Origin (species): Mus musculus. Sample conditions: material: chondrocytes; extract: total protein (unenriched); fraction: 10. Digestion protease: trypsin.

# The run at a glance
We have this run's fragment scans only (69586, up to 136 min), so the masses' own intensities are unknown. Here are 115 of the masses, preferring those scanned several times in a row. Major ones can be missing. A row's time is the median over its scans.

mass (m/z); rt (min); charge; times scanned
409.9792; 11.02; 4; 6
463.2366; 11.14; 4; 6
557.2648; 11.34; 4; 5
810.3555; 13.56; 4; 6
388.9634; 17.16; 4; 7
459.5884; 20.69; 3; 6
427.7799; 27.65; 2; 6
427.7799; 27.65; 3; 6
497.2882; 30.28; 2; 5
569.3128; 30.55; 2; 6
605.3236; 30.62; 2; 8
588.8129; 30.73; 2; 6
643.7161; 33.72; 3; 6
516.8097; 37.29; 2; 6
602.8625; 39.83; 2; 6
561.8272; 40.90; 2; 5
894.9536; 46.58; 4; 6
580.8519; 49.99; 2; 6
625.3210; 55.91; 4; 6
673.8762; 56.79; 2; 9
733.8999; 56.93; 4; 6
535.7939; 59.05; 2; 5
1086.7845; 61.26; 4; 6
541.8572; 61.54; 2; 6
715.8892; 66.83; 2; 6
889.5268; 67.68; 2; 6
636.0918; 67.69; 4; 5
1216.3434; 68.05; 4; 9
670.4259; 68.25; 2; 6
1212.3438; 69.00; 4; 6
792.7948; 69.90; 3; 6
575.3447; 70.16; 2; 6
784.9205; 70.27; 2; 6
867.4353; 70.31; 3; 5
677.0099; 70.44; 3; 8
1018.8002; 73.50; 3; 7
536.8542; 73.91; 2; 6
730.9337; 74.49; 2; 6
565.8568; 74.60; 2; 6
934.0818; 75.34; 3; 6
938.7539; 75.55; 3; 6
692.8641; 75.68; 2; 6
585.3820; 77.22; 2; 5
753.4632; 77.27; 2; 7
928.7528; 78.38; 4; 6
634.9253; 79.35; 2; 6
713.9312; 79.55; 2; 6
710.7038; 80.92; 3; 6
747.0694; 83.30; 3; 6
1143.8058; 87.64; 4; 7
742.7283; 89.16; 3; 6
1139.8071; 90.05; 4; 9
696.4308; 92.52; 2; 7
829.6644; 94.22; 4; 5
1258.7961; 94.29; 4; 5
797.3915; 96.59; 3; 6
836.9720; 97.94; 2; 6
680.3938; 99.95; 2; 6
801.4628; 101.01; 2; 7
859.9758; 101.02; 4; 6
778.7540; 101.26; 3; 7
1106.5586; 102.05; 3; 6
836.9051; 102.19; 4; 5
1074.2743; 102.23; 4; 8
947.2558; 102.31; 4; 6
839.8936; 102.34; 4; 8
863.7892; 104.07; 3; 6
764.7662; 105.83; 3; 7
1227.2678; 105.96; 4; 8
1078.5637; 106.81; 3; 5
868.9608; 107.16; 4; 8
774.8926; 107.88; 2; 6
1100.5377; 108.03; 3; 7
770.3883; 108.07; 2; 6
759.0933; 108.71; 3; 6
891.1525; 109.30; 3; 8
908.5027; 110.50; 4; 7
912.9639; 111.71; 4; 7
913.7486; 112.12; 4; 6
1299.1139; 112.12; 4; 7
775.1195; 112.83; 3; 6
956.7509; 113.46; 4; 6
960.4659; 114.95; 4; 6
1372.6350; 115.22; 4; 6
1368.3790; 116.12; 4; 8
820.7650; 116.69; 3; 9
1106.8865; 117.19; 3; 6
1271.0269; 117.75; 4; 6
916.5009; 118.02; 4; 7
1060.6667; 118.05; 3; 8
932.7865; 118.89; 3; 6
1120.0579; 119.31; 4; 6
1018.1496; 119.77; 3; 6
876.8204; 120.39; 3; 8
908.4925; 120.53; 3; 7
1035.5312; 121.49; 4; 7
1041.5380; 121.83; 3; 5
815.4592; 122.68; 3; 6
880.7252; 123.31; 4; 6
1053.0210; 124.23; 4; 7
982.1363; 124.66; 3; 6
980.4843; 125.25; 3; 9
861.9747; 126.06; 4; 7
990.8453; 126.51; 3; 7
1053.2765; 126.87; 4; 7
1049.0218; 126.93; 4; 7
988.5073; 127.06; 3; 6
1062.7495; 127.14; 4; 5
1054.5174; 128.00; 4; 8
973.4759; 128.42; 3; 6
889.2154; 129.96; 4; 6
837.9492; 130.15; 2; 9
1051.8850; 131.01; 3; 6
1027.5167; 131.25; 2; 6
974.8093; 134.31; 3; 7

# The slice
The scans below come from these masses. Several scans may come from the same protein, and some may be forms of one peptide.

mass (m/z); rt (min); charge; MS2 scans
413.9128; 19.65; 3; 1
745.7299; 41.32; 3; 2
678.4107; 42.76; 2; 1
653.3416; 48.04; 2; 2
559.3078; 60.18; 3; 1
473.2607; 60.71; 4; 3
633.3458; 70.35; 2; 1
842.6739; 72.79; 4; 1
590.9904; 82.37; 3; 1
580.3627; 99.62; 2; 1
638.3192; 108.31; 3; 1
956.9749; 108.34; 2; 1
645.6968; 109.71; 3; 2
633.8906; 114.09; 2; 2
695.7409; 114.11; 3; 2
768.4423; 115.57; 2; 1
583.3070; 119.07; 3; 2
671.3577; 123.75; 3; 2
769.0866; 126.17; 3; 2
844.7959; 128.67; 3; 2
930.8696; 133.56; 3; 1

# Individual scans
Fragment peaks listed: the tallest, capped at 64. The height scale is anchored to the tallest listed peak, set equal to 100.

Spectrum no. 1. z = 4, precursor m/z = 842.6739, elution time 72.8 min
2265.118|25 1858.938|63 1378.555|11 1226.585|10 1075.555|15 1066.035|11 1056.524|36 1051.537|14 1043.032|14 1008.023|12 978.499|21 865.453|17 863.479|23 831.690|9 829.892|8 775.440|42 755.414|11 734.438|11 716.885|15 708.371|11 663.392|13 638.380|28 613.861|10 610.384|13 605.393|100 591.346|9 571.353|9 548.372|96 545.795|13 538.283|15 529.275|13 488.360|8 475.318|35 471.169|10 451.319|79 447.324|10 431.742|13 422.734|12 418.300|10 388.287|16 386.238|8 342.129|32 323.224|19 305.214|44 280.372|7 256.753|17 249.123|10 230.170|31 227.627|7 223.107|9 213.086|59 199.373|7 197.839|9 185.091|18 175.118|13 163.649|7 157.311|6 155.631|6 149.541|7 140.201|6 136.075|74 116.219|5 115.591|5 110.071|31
Leading candidate: (tmtpro)-GLYHSVEWRPAEEPSSYPDEEGPK(tmtpro) - almost certain, 99%
Protein: Procollagen galactosyltransferase 1 (Colgalt1, Q8K297)
Peak annotations:
2265.118|25[?] 1858.938|63[b13] 1378.555|11[?] 1226.585|10[?] 1075.555|15[y7] 1066.035|11[?] 1056.524|36[b16-H2O++] 1051.537|14[?] 1043.032|14[?] 1008.023|12[?] 978.499|21[y6] 865.453|17[b12++] 863.479|23[y5] 831.690|9[?] 829.892|8[?] 775.440|42[b4] 755.414|11[?] 734.438|11[y4] 716.885|15[b9++] 708.371|11[b9-NH3++] 663.392|13[?] 638.380|28[b3] 613.861|10[?] 610.384|13[a3] 605.393|100[y3] 591.346|9[?] 571.353|9[?] 548.372|96[y2] 545.795|13[b7++] 538.283|15[y7++] 529.275|13[y7-H2O++] 488.360|8[?] 475.318|35[b2] 471.169|10[int. PDEE] 451.319|79[y1] 447.324|10[a2] 431.742|13[b5++] 422.734|12[b5-H2O++] 418.300|10[?] 388.287|16[?] 386.238|8[?] 342.129|32[int. PDE] 323.224|19[?] 305.214|44[cleaved tag] 280.372|7[?] 256.753|17[?] 249.123|10[?] 230.170|31[?] 227.627|7[?] 223.107|9[?] 213.086|59[int. PD] 199.373|7[?] 197.839|9[?] 185.091|18[int. PS] 175.118|13[?] 163.649|7[?] 157.311|6[?] 155.631|6[?] 149.541|7[?] 140.201|6[?] 136.075|74[immonium Y] 116.219|5[?] 115.591|5[?] 110.071|31[immonium H]

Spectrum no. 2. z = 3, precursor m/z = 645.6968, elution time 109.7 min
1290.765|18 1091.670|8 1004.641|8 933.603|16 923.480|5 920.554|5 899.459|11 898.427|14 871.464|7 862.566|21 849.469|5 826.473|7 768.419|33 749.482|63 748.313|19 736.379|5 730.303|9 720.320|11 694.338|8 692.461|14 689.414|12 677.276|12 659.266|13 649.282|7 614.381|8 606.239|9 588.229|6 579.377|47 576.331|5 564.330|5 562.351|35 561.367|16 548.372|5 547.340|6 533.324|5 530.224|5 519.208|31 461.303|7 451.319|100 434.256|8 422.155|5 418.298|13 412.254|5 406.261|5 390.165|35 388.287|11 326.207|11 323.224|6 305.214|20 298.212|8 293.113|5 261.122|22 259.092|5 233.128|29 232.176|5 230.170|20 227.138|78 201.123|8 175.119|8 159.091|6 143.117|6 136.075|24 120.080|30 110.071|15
Leading candidate: (ac)-ALVPYEESAAIGLQK(tmtpro) - almost certain, 99%
Protein: Protein N-lysine methyltransferase METTL21A (Mettl21A, Q9CQL0)
Peak annotations:
1290.765|18[?] 1091.670|8[y8] 1004.641|8[y7] 933.603|16[y6] 923.480|5[?] 920.554|5[?] 899.459|11[?] 898.427|14[?] 871.464|7[?] 862.566|21[y5] 849.469|5[?] 826.473|7[?] 768.419|33[?] 749.482|63[y4] 748.313|19[?] 736.379|5[?] 730.303|9[?] 720.320|11[?] 694.338|8[?] 692.461|14[y3] 689.414|12[?] 677.276|12[int. PYEESA] 659.266|13[?] 649.282|7[?] 614.381|8[?] 606.239|9[int. PYEES] 588.229|6[?] 579.377|47[y2] 576.331|5[?] 564.330|5[?] 562.351|35[y2-NH3] 561.367|16[y2-H2O] 548.372|5[?] 547.340|6[?] 533.324|5[?] 530.224|5[?] 519.208|31[int. PYEE] 461.303|7[?] 451.319|100[y1] 434.256|8[?] 422.155|5[int. YEE] 418.298|13[?] 412.254|5[int. IGLQ] 406.261|5[?] 390.165|35[int. PYE] 388.287|11[?] 326.207|11[b3] 323.224|6[?] 305.214|20[cleaved tag] 298.212|8[a3] 293.113|5[int. YE] 261.122|22[int. PY] 259.092|5[int. EE] 233.128|29[int. PY-CO] 232.176|5[?] 230.170|20[?] 227.138|78[b2] 201.123|8[?] 175.119|8[?] 159.091|6[?] 143.117|6[?] 136.075|24[immonium Y] 120.080|30[?] 110.071|15[?]

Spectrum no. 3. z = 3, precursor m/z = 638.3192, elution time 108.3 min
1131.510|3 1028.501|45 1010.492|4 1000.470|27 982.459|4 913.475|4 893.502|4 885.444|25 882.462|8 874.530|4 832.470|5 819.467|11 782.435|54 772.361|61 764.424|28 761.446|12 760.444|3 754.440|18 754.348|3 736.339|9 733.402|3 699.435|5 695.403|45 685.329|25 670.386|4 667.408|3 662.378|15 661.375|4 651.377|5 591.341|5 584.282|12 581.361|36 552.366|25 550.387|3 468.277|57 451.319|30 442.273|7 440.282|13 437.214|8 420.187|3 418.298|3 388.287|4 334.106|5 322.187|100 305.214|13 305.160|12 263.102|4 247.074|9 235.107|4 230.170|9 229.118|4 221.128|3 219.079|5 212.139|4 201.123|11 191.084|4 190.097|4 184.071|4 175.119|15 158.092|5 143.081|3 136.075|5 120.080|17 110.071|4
Leading candidate: (tmtpro)-YLGGSMDLSTFDFR - almost certain, 99%
Protein: Methyl-CpG-binding domain protein 3 (Mbd3, Q9Z2D8)
Peak annotations:
1131.510|3[y9] 1028.501|45[b7] 1010.492|4[b7-H2O] 1000.470|27[y8] 982.459|4[y8-H2O] 913.475|4[b6] 893.502|4[?] 885.444|25[y7] 882.462|8[?] 874.530|4[?] 832.470|5[?] 819.467|11[?] 782.435|54[b5] 772.361|61[y6] 764.424|28[b5-H2O] 761.446|12[?] 760.444|3[?] 754.440|18[a5] 754.348|3[y6-H2O] 736.339|9[?] 733.402|3[?] 699.435|5[?] 695.403|45[b4] 685.329|25[y5] 670.386|4[?] 667.408|3[a4] 662.378|15[?] 661.375|4[?] 651.377|5[?] 591.341|5[?] 584.282|12[y4] 581.361|36[b2] 552.366|25[?] 550.387|3[?] 468.277|57[b1] 451.319|30[?] 442.273|7[?] 440.282|13[a1] 437.214|8[y3] 420.187|3[y3-NH3] 418.298|3[?] 388.287|4[?] 334.106|5[int. SMD] 322.187|100[y2] 305.214|13[cleaved tag] 305.160|12[y2-NH3] 263.102|4[int. FD] 247.074|9[int. MD] 235.107|4[int. FD-CO] 230.170|9[?] 229.118|4[int. DL] 221.128|3[?] 219.079|5[int. SM] 212.139|4[?] 201.123|11[int. LS] 191.084|4[int. SM-CO] 190.097|4[?] 184.071|4[?] 175.119|15[y1] 158.092|5[y1-NH3] 143.081|3[?] 136.075|5[immonium Y] 120.080|17[immonium F] 110.071|4[?]

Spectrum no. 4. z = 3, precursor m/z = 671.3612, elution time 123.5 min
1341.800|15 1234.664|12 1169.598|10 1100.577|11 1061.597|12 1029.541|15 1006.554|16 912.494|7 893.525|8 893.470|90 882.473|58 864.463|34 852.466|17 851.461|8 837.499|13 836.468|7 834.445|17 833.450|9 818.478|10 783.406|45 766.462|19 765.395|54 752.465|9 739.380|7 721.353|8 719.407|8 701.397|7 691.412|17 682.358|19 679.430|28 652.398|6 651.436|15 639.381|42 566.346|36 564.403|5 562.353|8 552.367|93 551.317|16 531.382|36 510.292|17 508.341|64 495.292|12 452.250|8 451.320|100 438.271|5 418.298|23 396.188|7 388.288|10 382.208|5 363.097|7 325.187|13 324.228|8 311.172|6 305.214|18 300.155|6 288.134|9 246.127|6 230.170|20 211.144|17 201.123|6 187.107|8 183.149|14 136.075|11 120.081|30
Leading candidate: (tmtpro)-M(ox)VMTVFAC(cam)LMGK(tmtpro) - almost certain, 99%
Protein: Plastin-2 (Lcp1, Q61233) (or a close relative)
Peak annotations:
1341.800|15[?] 1234.664|12[?] 1169.598|10[?] 1100.577|11[b7] 1061.597|12[?] 1029.541|15[b6] 1006.554|16[?] 912.494|7[y5] 893.525|8[?] 893.470|90[?] 882.473|58[b5] 864.463|34[b5-H2O] 852.466|17[?] 851.461|8[?] 837.499|13[?] 836.468|7[?] 834.445|17[?] 833.450|9[?] 818.478|10[b5-CH4SO] 783.406|45[b4] 766.462|19[?] 765.395|54[b4-H2O] 752.465|9[y4] 739.380|7[?] 721.353|8[?] 719.407|8[b4-CH4SO] 701.397|7[?] 691.412|17[?] 682.358|19[b3] 679.430|28[?] 652.398|6[?] 651.436|15[?] 639.381|42[y3] 566.346|36[?] 564.403|5[?] 562.353|8[?] 552.367|93[?] 551.317|16[b2] 531.382|36[?] 510.292|17[?] 508.341|64[y2] 495.292|12[?] 452.250|8[b1] 451.320|100[y1] 438.271|5[?] 418.298|23[?] 396.188|7[?] 388.288|10[?] 382.208|5[?] 363.097|7[?] 325.187|13[?] 324.228|8[?] 311.172|6[?] 305.214|18[cleaved tag] 300.155|6[?] 288.134|9[?] 246.127|6[?] 230.170|20[?] 211.144|17[?] 201.123|6[?] 187.107|8[?] 183.149|14[?] 136.075|11[?] 120.081|30[immonium F]

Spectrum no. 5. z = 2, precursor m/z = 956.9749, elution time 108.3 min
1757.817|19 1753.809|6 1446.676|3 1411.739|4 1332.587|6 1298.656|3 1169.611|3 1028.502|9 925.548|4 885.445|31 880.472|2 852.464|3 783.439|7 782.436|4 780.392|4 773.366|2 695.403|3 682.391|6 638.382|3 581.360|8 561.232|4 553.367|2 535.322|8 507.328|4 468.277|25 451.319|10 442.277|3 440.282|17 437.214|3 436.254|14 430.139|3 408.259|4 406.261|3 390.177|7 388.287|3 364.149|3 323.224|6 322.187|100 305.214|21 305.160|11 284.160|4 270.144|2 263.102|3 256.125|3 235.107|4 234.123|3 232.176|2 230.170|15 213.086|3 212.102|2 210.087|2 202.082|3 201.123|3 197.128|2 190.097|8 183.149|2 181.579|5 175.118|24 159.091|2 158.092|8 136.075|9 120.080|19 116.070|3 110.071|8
Same neutral mass as scan 3, in a different charge state and at about the same time. Recurring here: scan 3's b2, b4, b5, b7, y1, y2, y3 and y7.
Leading candidate: (tmtpro)-YLGGSMDLSTFDFR - almost certain, 99%
Protein: Methyl-CpG-binding domain protein 3 (Mbd3, Q9Z2D8)
Peak annotations:
1757.817|19[?] 1753.809|6[?] 1446.676|3[?] 1411.739|4[?] 1332.587|6[y12] 1298.656|3[?] 1169.611|3[?] 1028.502|9[b7] 925.548|4[?] 885.445|31[y7] 880.472|2[?] 852.464|3[?] 783.439|7[?] 782.436|4[b5] 780.392|4[?] 773.366|2[?] 695.403|3[b4] 682.391|6[?] 638.382|3[b3] 581.360|8[b2] 561.232|4[?] 553.367|2[a2] 535.322|8[?] 507.328|4[?] 468.277|25[b1] 451.319|10[?] 442.277|3[?] 440.282|17[a1] 437.214|3[y3] 436.254|14[?] 430.139|3[?] 408.259|4[?] 406.261|3[?] 390.177|7[?] 388.287|3[?] 364.149|3[int. TFD] 323.224|6[?] 322.187|100[y2] 305.214|21[cleaved tag] 305.160|11[y2-NH3] 284.160|4[?] 270.144|2[?] 263.102|3[int. FD] 256.125|3[?] 235.107|4[int. FD-CO] 234.123|3[?] 232.176|2[?] 230.170|15[?] 213.086|3[?] 212.102|2[?] 210.087|2[?] 202.082|3[int. GGS] 201.123|3[int. LS] 197.128|2[?] 190.097|8[?] 183.149|2[?] 181.579|5[?] 175.118|24[y1] 159.091|2[?] 158.092|8[y1-NH3] 136.075|9[immonium Y] 120.080|19[immonium F] 116.070|3[?] 110.071|8[?]

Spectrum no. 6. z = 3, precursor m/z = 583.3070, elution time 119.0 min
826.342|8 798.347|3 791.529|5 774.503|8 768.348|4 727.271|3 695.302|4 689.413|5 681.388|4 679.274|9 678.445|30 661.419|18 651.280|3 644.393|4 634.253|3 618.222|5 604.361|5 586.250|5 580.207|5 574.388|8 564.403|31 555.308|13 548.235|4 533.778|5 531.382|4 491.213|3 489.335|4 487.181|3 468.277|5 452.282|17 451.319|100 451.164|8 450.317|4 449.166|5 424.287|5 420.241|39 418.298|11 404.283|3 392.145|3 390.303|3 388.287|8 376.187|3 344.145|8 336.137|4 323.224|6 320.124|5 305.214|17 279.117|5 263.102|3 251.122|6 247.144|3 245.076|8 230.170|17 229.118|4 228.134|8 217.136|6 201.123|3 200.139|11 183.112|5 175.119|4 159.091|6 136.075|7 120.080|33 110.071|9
Leading candidate: MGFDEVFMINLK(tmtpro) - almost certain, 99%
Protein: Procollagen galactosyltransferase 1 (Colgalt1, Q8K297)
Peak annotations:
826.342|8[b7] 798.347|3[a7] 791.529|5[y4] 774.503|8[y4-NH3] 768.348|4[?] 727.271|3[?] 695.302|4[?] 689.413|5[?] 681.388|4[?] 679.274|9[b6] 678.445|30[y3] 661.419|18[y3-NH3] 651.280|3[a6] 644.393|4[?] 634.253|3[?] 618.222|5[?] 604.361|5[?] 586.250|5[?] 580.207|5[b5] 574.388|8[?] 564.403|31[y2] 555.308|13[?] 548.235|4[?] 533.778|5[?] 531.382|4[?] 491.213|3[int. FDEV] 489.335|4[?] 487.181|3[?] 468.277|5[?] 452.282|17[?] 451.319|100[y1] 451.164|8[b4] 450.317|4[?] 449.166|5[int. GFDE] 424.287|5[?] 420.241|39[?] 418.298|11[?] 404.283|3[?] 392.145|3[int. FDE] 390.303|3[?] 388.287|8[?] 376.187|3[int. EVF] 344.145|8[int. DEV] 336.137|4[b3] 323.224|6[?] 320.124|5[int. GFD] 305.214|17[cleaved tag] 279.117|5[int. FM] 263.102|3[int. FD] 251.122|6[int. FM-CO] 247.144|3[int. VF] 245.076|8[int. DE] 230.170|17[?] 229.118|4[int. EV] 228.134|8[int. IN] 217.136|6[?] 201.123|3[int. EV-CO] 200.139|11[int. IN-CO] 183.112|5[?] 175.119|4[?] 159.091|6[?] 136.075|7[?] 120.080|33[immonium F] 110.071|9[?]

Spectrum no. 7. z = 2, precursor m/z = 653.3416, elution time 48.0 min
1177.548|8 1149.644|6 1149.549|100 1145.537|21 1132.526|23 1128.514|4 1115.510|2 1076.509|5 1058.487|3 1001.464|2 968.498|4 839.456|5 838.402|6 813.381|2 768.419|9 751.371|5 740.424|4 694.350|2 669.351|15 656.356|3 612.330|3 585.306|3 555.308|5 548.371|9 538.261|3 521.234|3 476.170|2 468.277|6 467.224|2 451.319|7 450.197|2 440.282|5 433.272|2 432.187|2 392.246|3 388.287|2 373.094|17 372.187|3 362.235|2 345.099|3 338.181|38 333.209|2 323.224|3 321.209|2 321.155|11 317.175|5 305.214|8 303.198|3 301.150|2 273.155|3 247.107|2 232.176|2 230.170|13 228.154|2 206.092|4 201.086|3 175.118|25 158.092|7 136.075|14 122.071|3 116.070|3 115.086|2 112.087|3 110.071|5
Leading candidate: (tmtpro)-YSGGVAEYR - almost certain, 99%
Protein: GMP reductase 2 (Gmpr2, Q99L27)
Peak annotations:
1177.548|8[?] 1149.644|6[?] 1149.549|100[?] 1145.537|21[?] 1132.526|23[?] 1128.514|4[?] 1115.510|2[?] 1076.509|5[?] 1058.487|3[?] 1001.464|2[?] 968.498|4[b7] 839.456|5[b6] 838.402|6[y8] 813.381|2[?] 768.419|9[b5] 751.371|5[y7] 740.424|4[a5] 694.350|2[y6] 669.351|15[b4] 656.356|3[?] 612.330|3[b3] 585.306|3[?] 555.308|5[b2] 548.371|9[?] 538.261|3[y4] 521.234|3[y4-NH3] 476.170|2[?] 468.277|6[b1] 467.224|2[y3] 451.319|7[?] 450.197|2[y3-NH3] 440.282|5[a1] 433.272|2[?] 432.187|2[?] 392.246|3[?] 388.287|2[?] 373.094|17[?] 372.187|3[?] 362.235|2[?] 345.099|3[?] 338.181|38[y2] 333.209|2[?] 323.224|3[?] 321.209|2[?] 321.155|11[y2-NH3] 317.175|5[?] 305.214|8[cleaved tag] 303.198|3[?] 301.150|2[int. SGGV] 273.155|3[?] 247.107|2[?] 232.176|2[?] 230.170|13[?] 228.154|2[?] 206.092|4[?] 201.086|3[?] 175.118|25[y1] 158.092|7[y1-NH3] 136.075|14[immonium Y] 122.071|3[?] 116.070|3[?] 115.086|2[?] 112.087|3[immonium R-NH3] 110.071|5[?]

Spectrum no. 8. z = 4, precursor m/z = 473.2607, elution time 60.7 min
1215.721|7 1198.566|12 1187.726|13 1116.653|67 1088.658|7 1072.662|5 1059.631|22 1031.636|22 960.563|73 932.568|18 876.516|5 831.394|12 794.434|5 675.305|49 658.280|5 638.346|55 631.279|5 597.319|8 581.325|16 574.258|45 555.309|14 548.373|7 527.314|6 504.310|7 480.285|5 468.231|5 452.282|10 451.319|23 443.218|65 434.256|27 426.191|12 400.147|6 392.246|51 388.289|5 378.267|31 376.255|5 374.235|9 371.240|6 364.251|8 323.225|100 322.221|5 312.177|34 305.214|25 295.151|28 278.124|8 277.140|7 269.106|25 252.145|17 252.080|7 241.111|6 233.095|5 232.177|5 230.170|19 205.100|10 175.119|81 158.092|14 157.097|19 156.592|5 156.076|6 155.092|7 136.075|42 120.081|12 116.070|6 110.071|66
Leading candidate: not identified

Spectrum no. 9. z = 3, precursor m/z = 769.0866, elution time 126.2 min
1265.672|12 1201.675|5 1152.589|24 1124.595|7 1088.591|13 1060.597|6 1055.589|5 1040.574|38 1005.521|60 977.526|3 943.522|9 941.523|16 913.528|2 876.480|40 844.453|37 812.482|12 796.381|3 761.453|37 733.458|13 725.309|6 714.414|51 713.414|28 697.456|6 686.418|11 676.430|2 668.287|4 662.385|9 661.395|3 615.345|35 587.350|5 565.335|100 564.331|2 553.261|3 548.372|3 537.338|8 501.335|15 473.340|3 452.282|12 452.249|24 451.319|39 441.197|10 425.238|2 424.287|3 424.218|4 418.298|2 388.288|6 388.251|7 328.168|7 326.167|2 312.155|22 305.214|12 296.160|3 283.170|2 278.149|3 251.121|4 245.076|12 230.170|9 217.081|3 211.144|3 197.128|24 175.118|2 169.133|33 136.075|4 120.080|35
Leading candidate: (tmtpro)-M(ox)LPVDEFLPVMFDK(tmtpro) - almost certain, 99%
Protein: Procollagen galactosyltransferase 1 (Colgalt1, Q8K297)
Peak annotations:
1265.672|12[b8] 1201.675|5[b8-CH4SO] 1152.589|24[b7] 1124.595|7[a7] 1088.591|13[b7-CH4SO] 1060.597|6[?] 1055.589|5[?] 1040.574|38[y6] 1005.521|60[b6] 977.526|3[a6] 943.522|9[y5] 941.523|16[b6-CH4SO] 913.528|2[?] 876.480|40[b5] 844.453|37[y4] 812.482|12[b5-CH4SO] 796.381|3[?] 761.453|37[b4] 733.458|13[a4] 725.309|6[?] 714.414|51[?] 713.414|28[y3] 697.456|6[b4-CH4SO] 686.418|11[?] 676.430|2[?] 668.287|4[?] 662.385|9[b3] 661.395|3[?] 615.345|35[?] 587.350|5[?] 565.335|100[b2] 564.331|2[?] 553.261|3[?] 548.372|3[?] 537.338|8[a2] 501.335|15[b2-CH4SO] 473.340|3[?] 452.282|12[?] 452.249|24[b1] 451.319|39[y1] 441.197|10[int. PVDE] 425.238|2[int. LPVD] 424.287|3[?] 424.218|4[?] 418.298|2[?] 388.288|6[?] 388.251|7[?] 328.168|7[int. PVM] 326.167|2[?] 312.155|22[int. PVD] 305.214|12[cleaved tag] 296.160|3[?] 283.170|2[?] 278.149|3[?] 251.121|4[?] 245.076|12[int. DE] 230.170|9[?] 217.081|3[int. DE-CO] 211.144|3[int. LP] 197.128|24[int. PV] 175.118|2[?] 169.133|33[int. PV-CO] 136.075|4[?] 120.080|35[immonium F]

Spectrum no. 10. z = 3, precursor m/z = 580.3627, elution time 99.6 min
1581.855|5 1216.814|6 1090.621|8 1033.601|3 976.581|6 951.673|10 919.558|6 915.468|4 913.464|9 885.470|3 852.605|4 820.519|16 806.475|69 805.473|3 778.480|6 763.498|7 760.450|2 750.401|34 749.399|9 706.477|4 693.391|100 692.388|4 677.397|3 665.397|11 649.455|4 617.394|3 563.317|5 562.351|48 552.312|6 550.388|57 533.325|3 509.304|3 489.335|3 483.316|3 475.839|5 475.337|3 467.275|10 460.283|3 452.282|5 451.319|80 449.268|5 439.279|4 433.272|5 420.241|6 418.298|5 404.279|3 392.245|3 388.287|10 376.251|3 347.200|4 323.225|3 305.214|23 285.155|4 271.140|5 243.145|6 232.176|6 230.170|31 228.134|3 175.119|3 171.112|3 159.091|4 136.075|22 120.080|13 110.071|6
Leading candidate: (tmtpro)-SGMIILGGGVVK(tmtpro) - highly likely, 90%; or (tmtpro)-SGIMILGGGVVK(tmtpro) - less likely, 10%
Protein: Deoxyhypusine synthase (Dhps, Q3TXU5)
Peak annotations, taking the likeliest candidate:
1581.855|5[?] 1216.814|6[?] 1090.621|8[b9] 1033.601|3[b8] 976.581|6[b7] 951.673|10[?] 919.558|6[b6] 915.468|4[?] 913.464|9[?] 885.470|3[?] 852.605|4[?] 820.519|16[y6] 806.475|69[b5] 805.473|3[?] 778.480|6[a5] 763.498|7[y5] 760.450|2[?] 750.401|34[?] 749.399|9[?] 706.477|4[y4] 693.391|100[b4] 692.388|4[?] 677.397|3[?] 665.397|11[a4] 649.455|4[y3] 617.394|3[?] 563.317|5[?] 562.351|48[?] 552.312|6[a3] 550.388|57[y2] 533.325|3[?] 509.304|3[?] 489.335|3[?] 483.316|3[?] 475.839|5[?] 475.337|3[?] 467.275|10[?] 460.283|3[?] 452.282|5[?] 451.319|80[y1] 449.268|5[b2] 439.279|4[?] 433.272|5[?] 420.241|6[?] 418.298|5[?] 404.279|3[?] 392.245|3[b1] 388.287|10[?] 376.251|3[?] 347.200|4[?] 323.225|3[?] 305.214|23[cleaved tag] 285.155|4[int. LGGG] 271.140|5[int. GGGV] 243.145|6[?] 232.176|6[?] 230.170|31[?] 228.134|3[int. LGG] 175.119|3[?] 171.112|3[int. LG] 159.091|4[?] 136.075|22[?] 120.080|13[?] 110.071|6[?]

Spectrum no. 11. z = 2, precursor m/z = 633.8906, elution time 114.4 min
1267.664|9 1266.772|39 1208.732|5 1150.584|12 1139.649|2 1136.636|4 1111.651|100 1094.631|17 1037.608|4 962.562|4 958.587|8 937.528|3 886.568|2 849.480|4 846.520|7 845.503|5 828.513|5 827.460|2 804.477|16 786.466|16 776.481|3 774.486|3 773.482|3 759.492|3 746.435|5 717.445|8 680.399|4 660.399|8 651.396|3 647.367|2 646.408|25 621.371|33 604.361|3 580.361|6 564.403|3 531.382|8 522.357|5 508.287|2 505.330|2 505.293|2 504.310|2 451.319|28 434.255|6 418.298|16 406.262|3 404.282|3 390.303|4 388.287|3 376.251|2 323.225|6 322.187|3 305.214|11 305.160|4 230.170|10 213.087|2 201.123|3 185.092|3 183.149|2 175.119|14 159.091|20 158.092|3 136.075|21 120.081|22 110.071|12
Leading candidate: (tmtpro)-LLDLSVFR - highly likely, 85%; or (tmtpro)-ILDLSVFR - less likely, 10%
Protein: Monocarboxylate transporter 4 (Slc16a3, P57787) (or a close relative)
Peak annotations, taking the likeliest candidate:
1267.664|9[?] 1266.772|39[precursor] 1208.732|5[?] 1150.584|12[?] 1139.649|2[?] 1136.636|4[?] 1111.651|100[?] 1094.631|17[?] 1037.608|4[?] 962.562|4[?] 958.587|8[?] 937.528|3[?] 886.568|2[?] 849.480|4[y7] 846.520|7[b5] 845.503|5[?] 828.513|5[b5-H2O] 827.460|2[?] 804.477|16[?] 786.466|16[?] 776.481|3[?] 774.486|3[?] 773.482|3[?] 759.492|3[b4] 746.435|5[?] 717.445|8[?] 680.399|4[?] 660.399|8[?] 651.396|3[?] 647.367|2[?] 646.408|25[b3] 621.371|33[y5] 604.361|3[?] 580.361|6[?] 564.403|3[?] 531.382|8[b2] 522.357|5[?] 508.287|2[y4] 505.330|2[?] 505.293|2[?] 504.310|2[?] 451.319|28[?] 434.255|6[?] 418.298|16[b1] 406.262|3[?] 404.282|3[?] 390.303|4[a1] 388.287|3[?] 376.251|2[?] 323.225|6[?] 322.187|3[y2] 305.214|11[cleaved tag] 305.160|4[y2-NH3] 230.170|10[?] 213.087|2[?] 201.123|3[?] 185.092|3[?] 183.149|2[?] 175.119|14[y1] 159.091|20[?] 158.092|3[y1-NH3] 136.075|21[?] 120.081|22[immonium F] 110.071|12[?]

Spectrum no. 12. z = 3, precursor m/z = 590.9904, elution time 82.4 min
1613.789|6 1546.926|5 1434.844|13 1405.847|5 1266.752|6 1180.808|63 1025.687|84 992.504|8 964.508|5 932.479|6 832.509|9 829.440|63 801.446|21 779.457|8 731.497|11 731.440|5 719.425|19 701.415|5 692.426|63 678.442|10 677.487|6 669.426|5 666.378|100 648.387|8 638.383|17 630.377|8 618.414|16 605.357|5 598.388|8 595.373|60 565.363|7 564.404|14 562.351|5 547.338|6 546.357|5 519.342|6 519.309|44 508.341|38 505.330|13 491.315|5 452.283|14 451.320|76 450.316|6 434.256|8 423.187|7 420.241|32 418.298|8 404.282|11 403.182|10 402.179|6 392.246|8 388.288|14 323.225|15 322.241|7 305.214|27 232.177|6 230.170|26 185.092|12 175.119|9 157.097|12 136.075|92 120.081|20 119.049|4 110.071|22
Leading candidate: (tmtpro)-DVFYYSPSGK(tmtpro) - almost certain, 99%
Protein: Methyl-CpG-binding domain protein 3 (Mbd3, Q9Z2D8)
Peak annotations:
1613.789|6[?] 1546.926|5[?] 1434.844|13[?] 1405.847|5[?] 1266.752|6[?] 1180.808|63[?] 1025.687|84[?] 992.504|8[b5] 964.508|5[a5] 932.479|6[?] 832.509|9[?] 829.440|63[b4] 801.446|21[a4] 779.457|8[y5] 731.497|11[?] 731.440|5[?] 719.425|19[?] 701.415|5[?] 692.426|63[y4] 678.442|10[?] 677.487|6[?] 669.426|5[?] 666.378|100[b3] 648.387|8[?] 638.383|17[a3] 630.377|8[?] 618.414|16[?] 605.357|5[?] 598.388|8[?] 595.373|60[y3] 565.363|7[?] 564.404|14[?] 562.351|5[?] 547.338|6[?] 546.357|5[?] 519.342|6[?] 519.309|44[b2] 508.341|38[y2] 505.330|13[?] 491.315|5[a2] 452.283|14[?] 451.320|76[y1] 450.316|6[?] 434.256|8[?] 423.187|7[?] 420.241|32[b1] 418.298|8[?] 404.282|11[?] 403.182|10[?] 402.179|6[?] 392.246|8[a1] 388.288|14[?] 323.225|15[?] 322.241|7[?] 305.214|27[cleaved tag] 232.177|6[?] 230.170|26[?] 185.092|12[int. SP] 175.119|9[?] 157.097|12[int. SP-CO] 136.075|92[immonium Y] 120.081|20[immonium F] 119.049|4[?] 110.071|22[?]

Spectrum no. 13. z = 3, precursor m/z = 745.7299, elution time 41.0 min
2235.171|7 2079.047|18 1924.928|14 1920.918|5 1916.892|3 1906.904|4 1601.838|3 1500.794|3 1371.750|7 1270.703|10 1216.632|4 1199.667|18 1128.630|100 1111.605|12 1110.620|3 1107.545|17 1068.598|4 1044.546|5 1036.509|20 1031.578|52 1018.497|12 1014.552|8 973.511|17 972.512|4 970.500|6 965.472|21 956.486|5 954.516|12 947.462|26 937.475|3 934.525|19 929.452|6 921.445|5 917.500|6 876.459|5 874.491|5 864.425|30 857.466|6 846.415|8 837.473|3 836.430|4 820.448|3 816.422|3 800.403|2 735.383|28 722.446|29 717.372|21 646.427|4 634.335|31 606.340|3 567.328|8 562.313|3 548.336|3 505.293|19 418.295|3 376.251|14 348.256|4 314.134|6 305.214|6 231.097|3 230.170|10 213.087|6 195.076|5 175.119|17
Leading candidate: (tmtpro)-AEETETAAPPPDK(tmtpro)DR - almost certain, 99%
Protein: Serine/threonine-protein phosphatase 4 regulatory subunit 2 (Ppp4r2, Q0VGB7)
Peak annotations:
2235.171|7[precursor] 2079.047|18[?] 1924.928|14[?] 1920.918|5[?] 1916.892|3[?] 1906.904|4[?] 1601.838|3[y12] 1500.794|3[y11] 1371.750|7[y10] 1270.703|10[y9] 1216.632|4[?] 1199.667|18[y8] 1128.630|100[y7] 1111.605|12[y7-NH3] 1110.620|3[y7-H2O] 1107.545|17[b8] 1068.598|4[?] 1044.546|5[?] 1036.509|20[b7] 1031.578|52[y6] 1018.497|12[b7-H2O] 1014.552|8[y6-NH3] 973.511|17[b13++] 972.512|4[?] 970.500|6[?] 965.472|21[b6] 956.486|5[?] 954.516|12[int. PPPDK(tmtpro)D] 947.462|26[b6-H2O] 937.475|3[a6] 934.525|19[y5] 929.452|6[?] 921.445|5[?] 917.500|6[y5-NH3] 876.459|5[?] 874.491|5[?] 864.425|30[b5] 857.466|6[int. PPDK(tmtpro)D] 846.415|8[b5-H2O] 837.473|3[y4] 836.430|4[a5] 820.448|3[y4-NH3] 816.422|3[?] 800.403|2[?] 735.383|28[b4] 722.446|29[y3] 717.372|21[b4-H2O] 646.427|4[?] 634.335|31[b3] 606.340|3[a3] 567.328|8[?] 562.313|3[?] 548.336|3[int. DK(tmtpro)] 505.293|19[b2] 418.295|3[?] 376.251|14[b1] 348.256|4[a1] 314.134|6[?] 305.214|6[cleaved tag] 231.097|3[int. ET] 230.170|10[?] 213.087|6[int. PD] 195.076|5[?] 175.119|17[y1]

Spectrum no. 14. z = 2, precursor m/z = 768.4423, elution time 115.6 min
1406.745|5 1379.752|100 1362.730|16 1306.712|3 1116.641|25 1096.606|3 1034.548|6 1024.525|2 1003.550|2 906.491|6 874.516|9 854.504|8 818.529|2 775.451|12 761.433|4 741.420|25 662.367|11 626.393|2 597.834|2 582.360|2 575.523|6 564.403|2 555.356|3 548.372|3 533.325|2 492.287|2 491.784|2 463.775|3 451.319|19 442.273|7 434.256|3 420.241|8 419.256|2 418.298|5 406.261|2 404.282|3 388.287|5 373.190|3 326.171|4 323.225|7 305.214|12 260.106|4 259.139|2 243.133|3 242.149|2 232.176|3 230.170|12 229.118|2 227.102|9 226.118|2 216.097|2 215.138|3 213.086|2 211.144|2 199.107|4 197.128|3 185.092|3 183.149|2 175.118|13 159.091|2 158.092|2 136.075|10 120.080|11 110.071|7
Leading candidate: (tmtpro)-DLEIMQILTR - almost certain, 99%
Protein: Caspase-7 (Casp7, P97864)
Peak annotations:
1406.745|5[?] 1379.752|100[?] 1362.730|16[?] 1306.712|3[?] 1116.641|25[y9] 1096.606|3[?] 1034.548|6[b6] 1024.525|2[?] 1003.550|2[y8] 906.491|6[b5] 874.516|9[y7] 854.504|8[?] 818.529|2[?] 775.451|12[b4] 761.433|4[y6] 741.420|25[?] 662.367|11[b3] 626.393|2[?] 597.834|2[?] 582.360|2[?] 575.523|6[?] 564.403|2[?] 555.356|3[?] 548.372|3[?] 533.325|2[b2] 492.287|2[?] 491.784|2[?] 463.775|3[?] 451.319|19[?] 442.273|7[?] 434.256|3[?] 420.241|8[b1] 419.256|2[?] 418.298|5[?] 406.261|2[?] 404.282|3[?] 388.287|5[?] 373.190|3[int. IMQ] 326.171|4[?] 323.225|7[?] 305.214|12[cleaved tag] 260.106|4[?] 259.139|2[y2-NH3] 243.133|3[?] 242.149|2[?] 232.176|3[?] 230.170|12[?] 229.118|2[?] 227.102|9[?] 226.118|2[?] 216.097|2[?] 215.138|3[?] 213.086|2[?] 211.144|2[?] 199.107|4[?] 197.128|3[?] 185.092|3[?] 183.149|2[?] 175.118|13[y1] 159.091|2[?] 158.092|2[y1-NH3] 136.075|10[?] 120.080|11[?] 110.071|7[?]

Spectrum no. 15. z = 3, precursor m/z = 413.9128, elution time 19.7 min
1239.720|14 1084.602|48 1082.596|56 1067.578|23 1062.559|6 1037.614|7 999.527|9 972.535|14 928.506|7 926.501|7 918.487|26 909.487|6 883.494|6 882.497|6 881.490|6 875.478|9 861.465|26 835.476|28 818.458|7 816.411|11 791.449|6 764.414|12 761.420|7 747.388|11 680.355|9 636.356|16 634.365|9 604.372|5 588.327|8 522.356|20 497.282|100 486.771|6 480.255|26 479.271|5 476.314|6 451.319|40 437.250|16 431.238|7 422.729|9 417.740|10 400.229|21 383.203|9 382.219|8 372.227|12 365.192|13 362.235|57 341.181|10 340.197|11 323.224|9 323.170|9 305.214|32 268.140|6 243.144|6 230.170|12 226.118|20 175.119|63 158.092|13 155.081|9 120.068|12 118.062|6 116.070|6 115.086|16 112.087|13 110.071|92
Leading candidate: (tmtpro)-GPQRPPQR - almost certain, 99%
Protein: Monocarboxylate transporter 4 (Slc16a3, P57787)
Peak annotations:
1239.720|14[precursor] 1084.602|48[?] 1082.596|56[?] 1067.578|23[?] 1062.559|6[?] 1037.614|7[?] 999.527|9[?] 972.535|14[?] 928.506|7[?] 926.501|7[?] 918.487|26[?] 909.487|6[?] 883.494|6[?] 882.497|6[?] 881.490|6[?] 875.478|9[?] 861.465|26[y7-NH3] 835.476|28[?] 818.458|7[?] 816.411|11[?] 791.449|6[?] 764.414|12[y6-NH3] 761.420|7[?] 747.388|11[?] 680.355|9[?] 636.356|16[y5-NH3] 634.365|9[?] 604.372|5[?] 588.327|8[?] 522.356|20[?] 497.282|100[y4] 486.771|6[?] 480.255|26[y4-NH3] 479.271|5[y4-H2O] 476.314|6[?] 451.319|40[?] 437.250|16[?] 431.238|7[y7-NH3++] 422.729|9[?] 417.740|10[?] 400.229|21[y3] 383.203|9[y3-NH3] 382.219|8[y3-H2O] 372.227|12[b4++] 365.192|13[?] 362.235|57[b1] 341.181|10[?] 340.197|11[?] 323.224|9[?] 323.170|9[int. PPQ] 305.214|32[cleaved tag] 268.140|6[?] 243.144|6[?] 230.170|12[?] 226.118|20[?] 175.119|63[y1] 158.092|13[y1-NH3] 155.081|9[?] 120.068|12[?] 118.062|6[?] 116.070|6[?] 115.086|16[?] 112.087|13[immonium R-NH3] 110.071|92[?]

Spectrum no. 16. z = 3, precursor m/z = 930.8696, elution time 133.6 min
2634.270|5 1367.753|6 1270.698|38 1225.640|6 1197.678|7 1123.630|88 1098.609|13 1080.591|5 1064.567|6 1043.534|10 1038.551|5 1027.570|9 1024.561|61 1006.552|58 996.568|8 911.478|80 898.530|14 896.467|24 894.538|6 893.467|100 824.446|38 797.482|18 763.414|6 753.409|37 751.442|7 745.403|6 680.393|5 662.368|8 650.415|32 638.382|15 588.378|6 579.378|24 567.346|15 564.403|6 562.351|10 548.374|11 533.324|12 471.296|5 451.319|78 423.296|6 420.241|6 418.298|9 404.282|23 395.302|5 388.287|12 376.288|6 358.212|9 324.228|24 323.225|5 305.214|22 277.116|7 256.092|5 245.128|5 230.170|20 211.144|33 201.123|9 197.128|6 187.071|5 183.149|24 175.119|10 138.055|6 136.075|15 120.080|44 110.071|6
Leading candidate: (tmtpro)-VYADASLVFPLLVAETFAQK(tmtpro) - almost certain, 99%
Protein: Deoxyhypusine synthase (Dhps, Q3TXU5)
Peak annotations:
2634.270|5[?] 1367.753|6[b10] 1270.698|38[b9] 1225.640|6[?] 1197.678|7[y8] 1123.630|88[b8] 1098.609|13[y7] 1080.591|5[y7-H2O] 1064.567|6[?] 1043.534|10[?] 1038.551|5[?] 1027.570|9[y6] 1024.561|61[b7] 1006.552|58[b7-H2O] 996.568|8[a7] 911.478|80[b6] 898.530|14[y5] 896.467|24[?] 894.538|6[?] 893.467|100[b6-H2O] 824.446|38[b5] 797.482|18[y4] 763.414|6[?] 753.409|37[b4] 751.442|7[?] 745.403|6[?] 680.393|5[?] 662.368|8[?] 650.415|32[y3] 638.382|15[b3] 588.378|6[?] 579.378|24[y2] 567.346|15[b2] 564.403|6[?] 562.351|10[y2-NH3] 548.374|11[?] 533.324|12[?] 471.296|5[int. FPLL] 451.319|78[y1] 423.296|6[int. PLLV] 420.241|6[?] 418.298|9[?] 404.282|23[b1] 395.302|5[?] 388.287|12[?] 376.288|6[a1] 358.212|9[int. FPL] 324.228|24[int. PLL] 323.225|5[?] 305.214|22[cleaved tag] 277.116|7[?] 256.092|5[?] 245.128|5[int. FP] 230.170|20[?] 211.144|33[int. PL] 201.123|9[int. SL] 197.128|6[?] 187.071|5[int. AD] 183.149|24[int. PL-CO] 175.119|10[?] 138.055|6[?] 136.075|15[immonium Y] 120.080|44[immonium F] 110.071|6[?]

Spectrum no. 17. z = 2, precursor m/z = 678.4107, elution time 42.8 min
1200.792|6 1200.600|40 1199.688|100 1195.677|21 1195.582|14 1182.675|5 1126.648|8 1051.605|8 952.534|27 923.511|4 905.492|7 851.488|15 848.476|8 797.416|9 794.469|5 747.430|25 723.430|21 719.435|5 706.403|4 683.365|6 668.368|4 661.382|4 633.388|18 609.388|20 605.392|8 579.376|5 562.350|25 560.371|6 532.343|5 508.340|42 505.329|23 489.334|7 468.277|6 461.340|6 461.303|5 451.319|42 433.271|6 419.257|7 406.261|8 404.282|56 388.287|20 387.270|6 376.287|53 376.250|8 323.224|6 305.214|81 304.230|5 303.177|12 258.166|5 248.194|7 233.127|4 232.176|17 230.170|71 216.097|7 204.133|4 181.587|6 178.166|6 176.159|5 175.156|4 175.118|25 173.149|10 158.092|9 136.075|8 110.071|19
Leading candidate: (tmtpro)-VTGANTGK(tmtpro) - almost certain, 99%
Protein: Ribosomal protein S6 kinase beta-1 (Rps6kb1, Q8BSK8)
Peak annotations:
1200.792|6[?] 1200.600|40[?] 1199.688|100[?] 1195.677|21[?] 1195.582|14[?] 1182.675|5[?] 1126.648|8[?] 1051.605|8[?] 952.534|27[y7] 923.511|4[?] 905.492|7[b7] 851.488|15[y6] 848.476|8[b6] 797.416|9[?] 794.469|5[y5] 747.430|25[b5] 723.430|21[y4] 719.435|5[a5] 706.403|4[y4-NH3] 683.365|6[?] 668.368|4[?] 661.382|4[?] 633.388|18[b4] 609.388|20[y3] 605.392|8[a4] 579.376|5[?] 562.350|25[b3] 560.371|6[?] 532.343|5[?] 508.340|42[y2] 505.329|23[b2] 489.334|7[?] 468.277|6[?] 461.340|6[?] 461.303|5[?] 451.319|42[y1] 433.271|6[?] 419.257|7[?] 406.261|8[?] 404.282|56[b1] 388.287|20[?] 387.270|6[?] 376.287|53[a1] 376.250|8[?] 323.224|6[?] 305.214|81[cleaved tag] 304.230|5[?] 303.177|12[?] 258.166|5[?] 248.194|7[?] 233.127|4[?] 232.176|17[?] 230.170|71[?] 216.097|7[?] 204.133|4[?] 181.587|6[?] 178.166|6[?] 176.159|5[?] 175.156|4[?] 175.118|25[?] 173.149|10[?] 158.092|9[?] 136.075|8[?] 110.071|19[?]

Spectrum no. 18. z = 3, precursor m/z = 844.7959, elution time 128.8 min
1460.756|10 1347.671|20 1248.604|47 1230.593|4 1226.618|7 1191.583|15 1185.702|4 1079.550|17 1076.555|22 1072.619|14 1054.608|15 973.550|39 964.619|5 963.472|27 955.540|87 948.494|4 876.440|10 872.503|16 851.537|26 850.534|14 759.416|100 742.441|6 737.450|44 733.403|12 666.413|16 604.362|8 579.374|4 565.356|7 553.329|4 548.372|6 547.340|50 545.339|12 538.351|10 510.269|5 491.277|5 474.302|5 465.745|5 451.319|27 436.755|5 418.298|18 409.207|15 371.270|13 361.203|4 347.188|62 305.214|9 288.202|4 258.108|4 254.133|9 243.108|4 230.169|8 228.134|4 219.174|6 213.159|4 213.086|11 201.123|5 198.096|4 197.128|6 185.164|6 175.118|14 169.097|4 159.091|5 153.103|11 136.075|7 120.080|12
Leading candidate: (tmtpro)-LEPDITVIVGDLSDSEASVLR - almost certain, 99%
Protein: Transmembrane protein with metallophosphoesterase domain (Tmppe, D3Z286)
Peak annotations:
1460.756|10[y14] 1347.671|20[y13] 1248.604|47[y12] 1230.593|4[y12-H2O] 1226.618|7[?] 1191.583|15[y11] 1185.702|4[b8] 1079.550|17[?] 1076.555|22[y10] 1072.619|14[b7] 1054.608|15[b7-H2O] 973.550|39[b6] 964.619|5[?] 963.472|27[y9] 955.540|87[b6-H2O] 948.494|4[?] 876.440|10[y8] 872.503|16[b5] 851.537|26[?] 850.534|14[?] 759.416|100[b4] 742.441|6[?] 737.450|44[?] 733.403|12[?] 666.413|16[?] 604.362|8[?] 579.374|4[?] 565.356|7[?] 553.329|4[?] 548.372|6[?] 547.340|50[b2] 545.339|12[y5] 538.351|10[?] 510.269|5[?] 491.277|5[?] 474.302|5[y4] 465.745|5[?] 451.319|27[?] 436.755|5[?] 418.298|18[b1] 409.207|15[?] 371.270|13[?] 361.203|4[?] 347.188|62[?] 305.214|9[cleaved tag] 288.202|4[y2] 258.108|4[?] 254.133|9[?] 243.108|4[?] 230.169|8[?] 228.134|4[?] 219.174|6[?] 213.159|4[int. VI] 213.086|11[int. PD] 201.123|5[int. TV] 198.096|4[?] 197.128|6[?] 185.164|6[int. VI-CO] 175.118|14[y1] 169.097|4[?] 159.091|5[?] 153.103|11[?] 136.075|7[?] 120.080|12[?]
Probably mixed in: (tmtpro)-TFLALINQVFPAEEDSK(tmtpro) [z=3] - 451.319 -> y1, 538.351 -> y2, 553.329 -> b2, 666.413 -> b3, 737.450 -> b4, 850.534 -> b5, 1079.550 -> y7, 1226.618 -> y8

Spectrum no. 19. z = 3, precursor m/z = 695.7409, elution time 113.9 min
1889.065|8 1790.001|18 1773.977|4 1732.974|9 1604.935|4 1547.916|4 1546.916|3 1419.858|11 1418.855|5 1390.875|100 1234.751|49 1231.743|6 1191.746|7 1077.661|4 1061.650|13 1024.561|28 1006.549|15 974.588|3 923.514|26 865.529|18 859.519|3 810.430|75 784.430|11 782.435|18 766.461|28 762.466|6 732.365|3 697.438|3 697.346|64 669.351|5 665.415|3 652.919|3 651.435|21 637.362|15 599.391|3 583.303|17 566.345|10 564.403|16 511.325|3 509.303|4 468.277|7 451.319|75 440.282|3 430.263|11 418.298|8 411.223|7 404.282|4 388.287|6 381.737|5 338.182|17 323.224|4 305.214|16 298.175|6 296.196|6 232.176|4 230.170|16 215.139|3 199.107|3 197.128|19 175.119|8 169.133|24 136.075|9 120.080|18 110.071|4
Leading candidate: (tmtpro)-YDNLITPVVDSLK(tmtpro) - almost certain, 99%
Protein: THO complex subunit 2 (Thoc2, B1AZI6)
Peak annotations:
1889.065|8[?] 1790.001|18[?] 1773.977|4[?] 1732.974|9[?] 1604.935|4[?] 1547.916|4[?] 1546.916|3[?] 1419.858|11[?] 1418.855|5[?] 1390.875|100[?] 1234.751|49[?] 1231.743|6[?] 1191.746|7[?] 1077.661|4[?] 1061.650|13[y7] 1024.561|28[b6] 1006.549|15[b6-H2O] 974.588|3[?] 923.514|26[b5] 865.529|18[y5] 859.519|3[?] 810.430|75[b4] 784.430|11[?] 782.435|18[a4] 766.461|28[y4] 762.466|6[?] 732.365|3[?] 697.438|3[?] 697.346|64[b3] 669.351|5[a3] 665.415|3[?] 652.919|3[?] 651.435|21[y3] 637.362|15[?] 599.391|3[?] 583.303|17[b2] 566.345|10[?] 564.403|16[y2] 511.325|3[?] 509.303|4[?] 468.277|7[b1] 451.319|75[y1] 440.282|3[a1] 430.263|11[?] 418.298|8[?] 411.223|7[int. PVVD] 404.282|4[?] 388.287|6[?] 381.737|5[?] 338.182|17[?] 323.224|4[?] 305.214|16[cleaved tag] 298.175|6[int. TPV] 296.196|6[int. PVV] 232.176|4[?] 230.170|16[?] 215.139|3[int. IT] 199.107|3[int. TP] 197.128|19[int. PV] 175.119|8[?] 169.133|24[int. PV-CO] 136.075|9[immonium Y] 120.080|18[?] 110.071|4[?]

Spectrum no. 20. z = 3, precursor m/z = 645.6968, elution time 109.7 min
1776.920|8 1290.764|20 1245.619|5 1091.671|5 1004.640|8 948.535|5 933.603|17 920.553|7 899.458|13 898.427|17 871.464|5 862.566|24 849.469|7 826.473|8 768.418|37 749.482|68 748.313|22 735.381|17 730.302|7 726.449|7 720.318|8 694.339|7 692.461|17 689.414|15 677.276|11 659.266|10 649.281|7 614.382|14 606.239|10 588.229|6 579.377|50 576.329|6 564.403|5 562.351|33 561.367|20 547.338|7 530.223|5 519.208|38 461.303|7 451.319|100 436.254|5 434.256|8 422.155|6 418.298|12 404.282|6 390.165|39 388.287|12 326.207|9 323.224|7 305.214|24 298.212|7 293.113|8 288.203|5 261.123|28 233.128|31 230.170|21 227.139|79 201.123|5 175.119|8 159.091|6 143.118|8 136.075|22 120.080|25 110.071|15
The same precursor as scan 2 and at about the same time. Shared peaks include that scan's y1, y2, y3, y4, y5, y6, y7 and y8.
Leading candidate: (ac)-ALVPYEESAAIGLQK(tmtpro) - almost certain, 99%
Protein: Protein N-lysine methyltransferase METTL21A (Mettl21A, Q9CQL0)
Peak annotations:
1776.920|8[?] 1290.764|20[?] 1245.619|5[?] 1091.671|5[y8] 1004.640|8[y7] 948.535|5[?] 933.603|17[y6] 920.553|7[?] 899.458|13[?] 898.427|17[?] 871.464|5[?] 862.566|24[y5] 849.469|7[?] 826.473|8[?] 768.418|37[?] 749.482|68[y4] 748.313|22[?] 735.381|17[?] 730.302|7[?] 726.449|7[?] 720.318|8[?] 694.339|7[?] 692.461|17[y3] 689.414|15[?] 677.276|11[int. PYEESA] 659.266|10[?] 649.281|7[?] 614.382|14[?] 606.239|10[int. PYEES] 588.229|6[?] 579.377|50[y2] 576.329|6[?] 564.403|5[?] 562.351|33[y2-NH3] 561.367|20[y2-H2O] 547.338|7[?] 530.223|5[?] 519.208|38[int. PYEE] 461.303|7[?] 451.319|100[y1] 436.254|5[?] 434.256|8[?] 422.155|6[int. YEE] 418.298|12[?] 404.282|6[?] 390.165|39[int. PYE] 388.287|12[?] 326.207|9[b3] 323.224|7[?] 305.214|24[cleaved tag] 298.212|7[a3] 293.113|8[int. YE] 288.203|5[?] 261.123|28[int. PY] 233.128|31[int. PY-CO] 230.170|21[?] 227.139|79[b2] 201.123|5[?] 175.119|8[?] 159.091|6[?] 143.118|8[?] 136.075|22[immonium Y] 120.080|25[?] 110.071|15[?]

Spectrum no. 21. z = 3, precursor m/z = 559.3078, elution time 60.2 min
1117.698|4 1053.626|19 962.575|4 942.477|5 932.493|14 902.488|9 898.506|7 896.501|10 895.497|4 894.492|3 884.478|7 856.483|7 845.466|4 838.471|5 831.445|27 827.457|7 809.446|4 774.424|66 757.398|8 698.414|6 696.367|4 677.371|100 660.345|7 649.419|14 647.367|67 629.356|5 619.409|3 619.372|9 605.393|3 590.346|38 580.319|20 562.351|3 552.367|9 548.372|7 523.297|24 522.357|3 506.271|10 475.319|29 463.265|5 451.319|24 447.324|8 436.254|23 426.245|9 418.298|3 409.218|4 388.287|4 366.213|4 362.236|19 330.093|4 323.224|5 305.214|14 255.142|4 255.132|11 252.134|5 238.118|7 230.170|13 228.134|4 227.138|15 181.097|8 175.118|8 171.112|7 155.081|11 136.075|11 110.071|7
Leading candidate: (tmtpro)-GLN(deam)GPTGPPGPPGPR - almost certain, 99%
Protein: Collagen alpha-1(X) chain (Col10a1, Q05306)
Peak annotations:
1117.698|4[?] 1053.626|19[?] 962.575|4[?] 942.477|5[?] 932.493|14[y10] 902.488|9[b7] 898.506|7[?] 896.501|10[?] 895.497|4[?] 894.492|3[?] 884.478|7[b7-H2O] 856.483|7[?] 845.466|4[b6] 838.471|5[?] 831.445|27[y9] 827.457|7[b6-H2O] 809.446|4[?] 774.424|66[y8] 757.398|8[y8-NH3] 698.414|6[?] 696.367|4[?] 677.371|100[y7] 660.345|7[y7-NH3] 649.419|14[?] 647.367|67[b4] 629.356|5[b4-H2O] 619.409|3[?] 619.372|9[a4] 605.393|3[?] 590.346|38[b3] 580.319|20[y6] 562.351|3[a3] 552.367|9[?] 548.372|7[?] 523.297|24[y5] 522.357|3[?] 506.271|10[y5-NH3] 475.319|29[b2] 463.265|5[?] 451.319|24[?] 447.324|8[a2] 436.254|23[?] 426.245|9[y4] 418.298|3[?] 409.218|4[y4-NH3] 388.287|4[?] 366.213|4[?] 362.236|19[b1] 330.093|4[?] 323.224|5[?] 305.214|14[cleaved tag] 255.142|4[y2-NH3] 255.132|11[?] 252.134|5[int. GPP] 238.118|7[?] 230.170|13[?] 228.134|4[?] 227.138|15[?] 181.097|8[?] 175.118|8[y1] 171.112|7[?] 155.081|11[int. GP] 136.075|11[?] 110.071|7[?]

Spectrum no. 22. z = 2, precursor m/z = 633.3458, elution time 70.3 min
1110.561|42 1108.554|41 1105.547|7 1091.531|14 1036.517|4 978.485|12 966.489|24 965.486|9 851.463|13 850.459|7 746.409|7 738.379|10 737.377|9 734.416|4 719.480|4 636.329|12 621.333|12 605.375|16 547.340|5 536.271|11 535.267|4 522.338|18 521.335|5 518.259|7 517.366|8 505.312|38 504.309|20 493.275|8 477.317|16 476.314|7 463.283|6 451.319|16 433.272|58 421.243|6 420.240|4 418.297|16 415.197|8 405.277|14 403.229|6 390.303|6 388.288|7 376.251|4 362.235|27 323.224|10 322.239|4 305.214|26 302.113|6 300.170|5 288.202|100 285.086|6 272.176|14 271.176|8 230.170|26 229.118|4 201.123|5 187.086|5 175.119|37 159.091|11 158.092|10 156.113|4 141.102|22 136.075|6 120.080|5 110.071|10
Leading candidate: (tmtpro)-GMQLEDLR - almost certain, 99%
Protein: NF-kappa-B essential modulator (Ikbkg, O88522)
Peak annotations:
1110.561|42[?] 1108.554|41[?] 1105.547|7[?] 1091.531|14[?] 1036.517|4[?] 978.485|12[b6] 966.489|24[?] 965.486|9[?] 851.463|13[?] 850.459|7[?] 746.409|7[?] 738.379|10[?] 737.377|9[?] 734.416|4[b4] 719.480|4[?] 636.329|12[?] 621.333|12[b3] 605.375|16[?] 547.340|5[?] 536.271|11[?] 535.267|4[?] 522.338|18[?] 521.335|5[?] 518.259|7[?] 517.366|8[?] 505.312|38[?] 504.309|20[?] 493.275|8[b2] 477.317|16[?] 476.314|7[?] 463.283|6[?] 451.319|16[?] 433.272|58[?] 421.243|6[?] 420.240|4[?] 418.297|16[?] 415.197|8[?] 405.277|14[?] 403.229|6[y3] 390.303|6[?] 388.288|7[?] 376.251|4[?] 362.235|27[b1] 323.224|10[?] 322.239|4[?] 305.214|26[cleaved tag] 302.113|6[?] 300.170|5[?] 288.202|100[y2] 285.086|6[?] 272.176|14[?] 271.176|8[y2-NH3] 230.170|26[?] 229.118|4[?] 201.123|5[?] 187.086|5[?] 175.119|37[y1] 159.091|11[?] 158.092|10[y1-NH3] 156.113|4[?] 141.102|22[?] 136.075|6[?] 120.080|5[?] 110.071|10[?]

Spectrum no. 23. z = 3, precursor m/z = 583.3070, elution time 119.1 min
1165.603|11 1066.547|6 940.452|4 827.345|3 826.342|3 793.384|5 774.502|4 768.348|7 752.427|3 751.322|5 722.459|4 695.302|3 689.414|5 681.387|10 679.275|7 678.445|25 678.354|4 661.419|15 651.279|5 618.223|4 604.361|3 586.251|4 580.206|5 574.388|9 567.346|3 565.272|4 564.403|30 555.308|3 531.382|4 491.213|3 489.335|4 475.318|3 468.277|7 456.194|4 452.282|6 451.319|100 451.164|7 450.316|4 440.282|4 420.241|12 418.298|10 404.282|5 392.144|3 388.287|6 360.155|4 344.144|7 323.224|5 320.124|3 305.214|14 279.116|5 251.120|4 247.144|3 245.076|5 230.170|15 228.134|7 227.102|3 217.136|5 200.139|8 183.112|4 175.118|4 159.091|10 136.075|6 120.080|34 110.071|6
Same precursor as scan 6 and at about the same time. Recurring here: scan 6's b4, b5, b6, b7, y1, y2 and y3.
Leading candidate: MGFDEVFMINLK(tmtpro) - almost certain, 98%
Protein: Procollagen galactosyltransferase 1 (Colgalt1, Q8K297)
Peak annotations:
1165.603|11[?] 1066.547|6[?] 940.452|4[?] 827.345|3[b7 M+1] 826.342|3[b7] 793.384|5[?] 774.502|4[y4-NH3] 768.348|7[?] 752.427|3[?] 751.322|5[?] 722.459|4[?] 695.302|3[?] 689.414|5[?] 681.387|10[?] 679.275|7[b6] 678.445|25[y3] 678.354|4[?] 661.419|15[y3-NH3] 651.279|5[a6] 618.223|4[?] 604.361|3[?] 586.251|4[?] 580.206|5[b5] 574.388|9[?] 567.346|3[?] 565.272|4[?] 564.403|30[y2] 555.308|3[?] 531.382|4[?] 491.213|3[int. FDEV] 489.335|4[?] 475.318|3[?] 468.277|7[?] 456.194|4[?] 452.282|6[?] 451.319|100[y1] 451.164|7[b4] 450.316|4[?] 440.282|4[?] 420.241|12[?] 418.298|10[?] 404.282|5[?] 392.144|3[int. FDE] 388.287|6[?] 360.155|4[?] 344.144|7[int. DEV] 323.224|5[?] 320.124|3[int. GFD] 305.214|14[cleaved tag] 279.116|5[int. FM] 251.120|4[int. FM-CO] 247.144|3[int. VF] 245.076|5[int. DE] 230.170|15[?] 228.134|7[int. IN] 227.102|3[?] 217.136|5[?] 200.139|8[int. IN-CO] 183.112|4[?] 175.118|4[?] 159.091|10[?] 136.075|6[?] 120.080|34[immonium F] 110.071|6[?]

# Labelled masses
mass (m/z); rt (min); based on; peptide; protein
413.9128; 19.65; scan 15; (tmtpro)-GPQRPPQR; Slc16a3
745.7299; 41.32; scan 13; (tmtpro)-AEETETAAPPPDK(tmtpro)DR; Ppp4r2
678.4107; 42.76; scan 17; (tmtpro)-VTGANTGK(tmtpro); Rps6kb1
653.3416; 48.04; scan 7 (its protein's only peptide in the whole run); (tmtpro)-YSGGVAEYR; Gmpr2 (rests on one peptide)
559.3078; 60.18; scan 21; (tmtpro)-GLN(deam)GPTGPPGPPGPR; Col10a1
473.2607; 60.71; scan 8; unlabelled; -
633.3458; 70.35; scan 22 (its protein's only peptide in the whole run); (tmtpro)-GMQLEDLR; Ikbkg (rests on one peptide)
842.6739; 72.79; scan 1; (tmtpro)-GLYHSVEWRPAEEPSSYPDEEGPK(tmtpro); Colgalt1
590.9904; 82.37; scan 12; (tmtpro)-DVFYYSPSGK(tmtpro); Mbd3
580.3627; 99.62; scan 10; (tmtpro)-SGMIILGGGVVK(tmtpro); Dhps
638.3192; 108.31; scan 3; (tmtpro)-YLGGSMDLSTFDFR; Mbd3
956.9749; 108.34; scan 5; (tmtpro)-YLGGSMDLSTFDFR; Mbd3
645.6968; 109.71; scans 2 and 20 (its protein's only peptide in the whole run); (ac)-ALVPYEESAAIGLQK(tmtpro); Mettl21A (rests on one peptide)
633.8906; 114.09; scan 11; (tmtpro)-LLDLSVFR; Slc16a3 (or a close relative)
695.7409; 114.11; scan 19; (tmtpro)-YDNLITPVVDSLK(tmtpro); Thoc2
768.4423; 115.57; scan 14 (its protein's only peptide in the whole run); (tmtpro)-DLEIMQILTR; Casp7 (rests on one peptide)
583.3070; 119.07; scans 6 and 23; MGFDEVFMINLK(tmtpro); Colgalt1
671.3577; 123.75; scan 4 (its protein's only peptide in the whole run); (tmtpro)-M(ox)VMTVFAC(cam)LMGK(tmtpro); Lcp1 (or a close relative) (rests on one peptide)
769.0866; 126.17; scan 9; (tmtpro)-M(ox)LPVDEFLPVMFDK(tmtpro); Colgalt1
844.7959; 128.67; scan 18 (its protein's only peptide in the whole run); (tmtpro)-LEPDITVIVGDLSDSEASVLR; Tmppe (rests on one peptide)
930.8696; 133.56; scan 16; (tmtpro)-VYADASLVFPLLVAETFAQK(tmtpro); Dhps

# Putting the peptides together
- Scans 1, 6, 9 and 23: 3 peptides of Procollagen galactosyltransferase 1 (Colgalt1, Q8K297). These scans cover residues 105-128, 333-344 and 513-526 of its 617 residues.
- Scans 3, 5 and 12: 2 peptides of Methyl-CpG-binding domain protein 3 (Mbd3, Q9Z2D8). These scans cover residues 32-41 and 52-65 of its 285 residues.
- Scans 10 and 16: 2 peptides of Deoxyhypusine synthase (Dhps, Q3TXU5). These scans cover residues 276-287 and 339-358 of its 369 residues.
- Scans 11 and 15: 2 peptides of Monocarboxylate transporter 4 (Slc16a3, P57787). These scans cover residues 213-228 of its 470 residues. 1 of the peptides could also come from a close relative.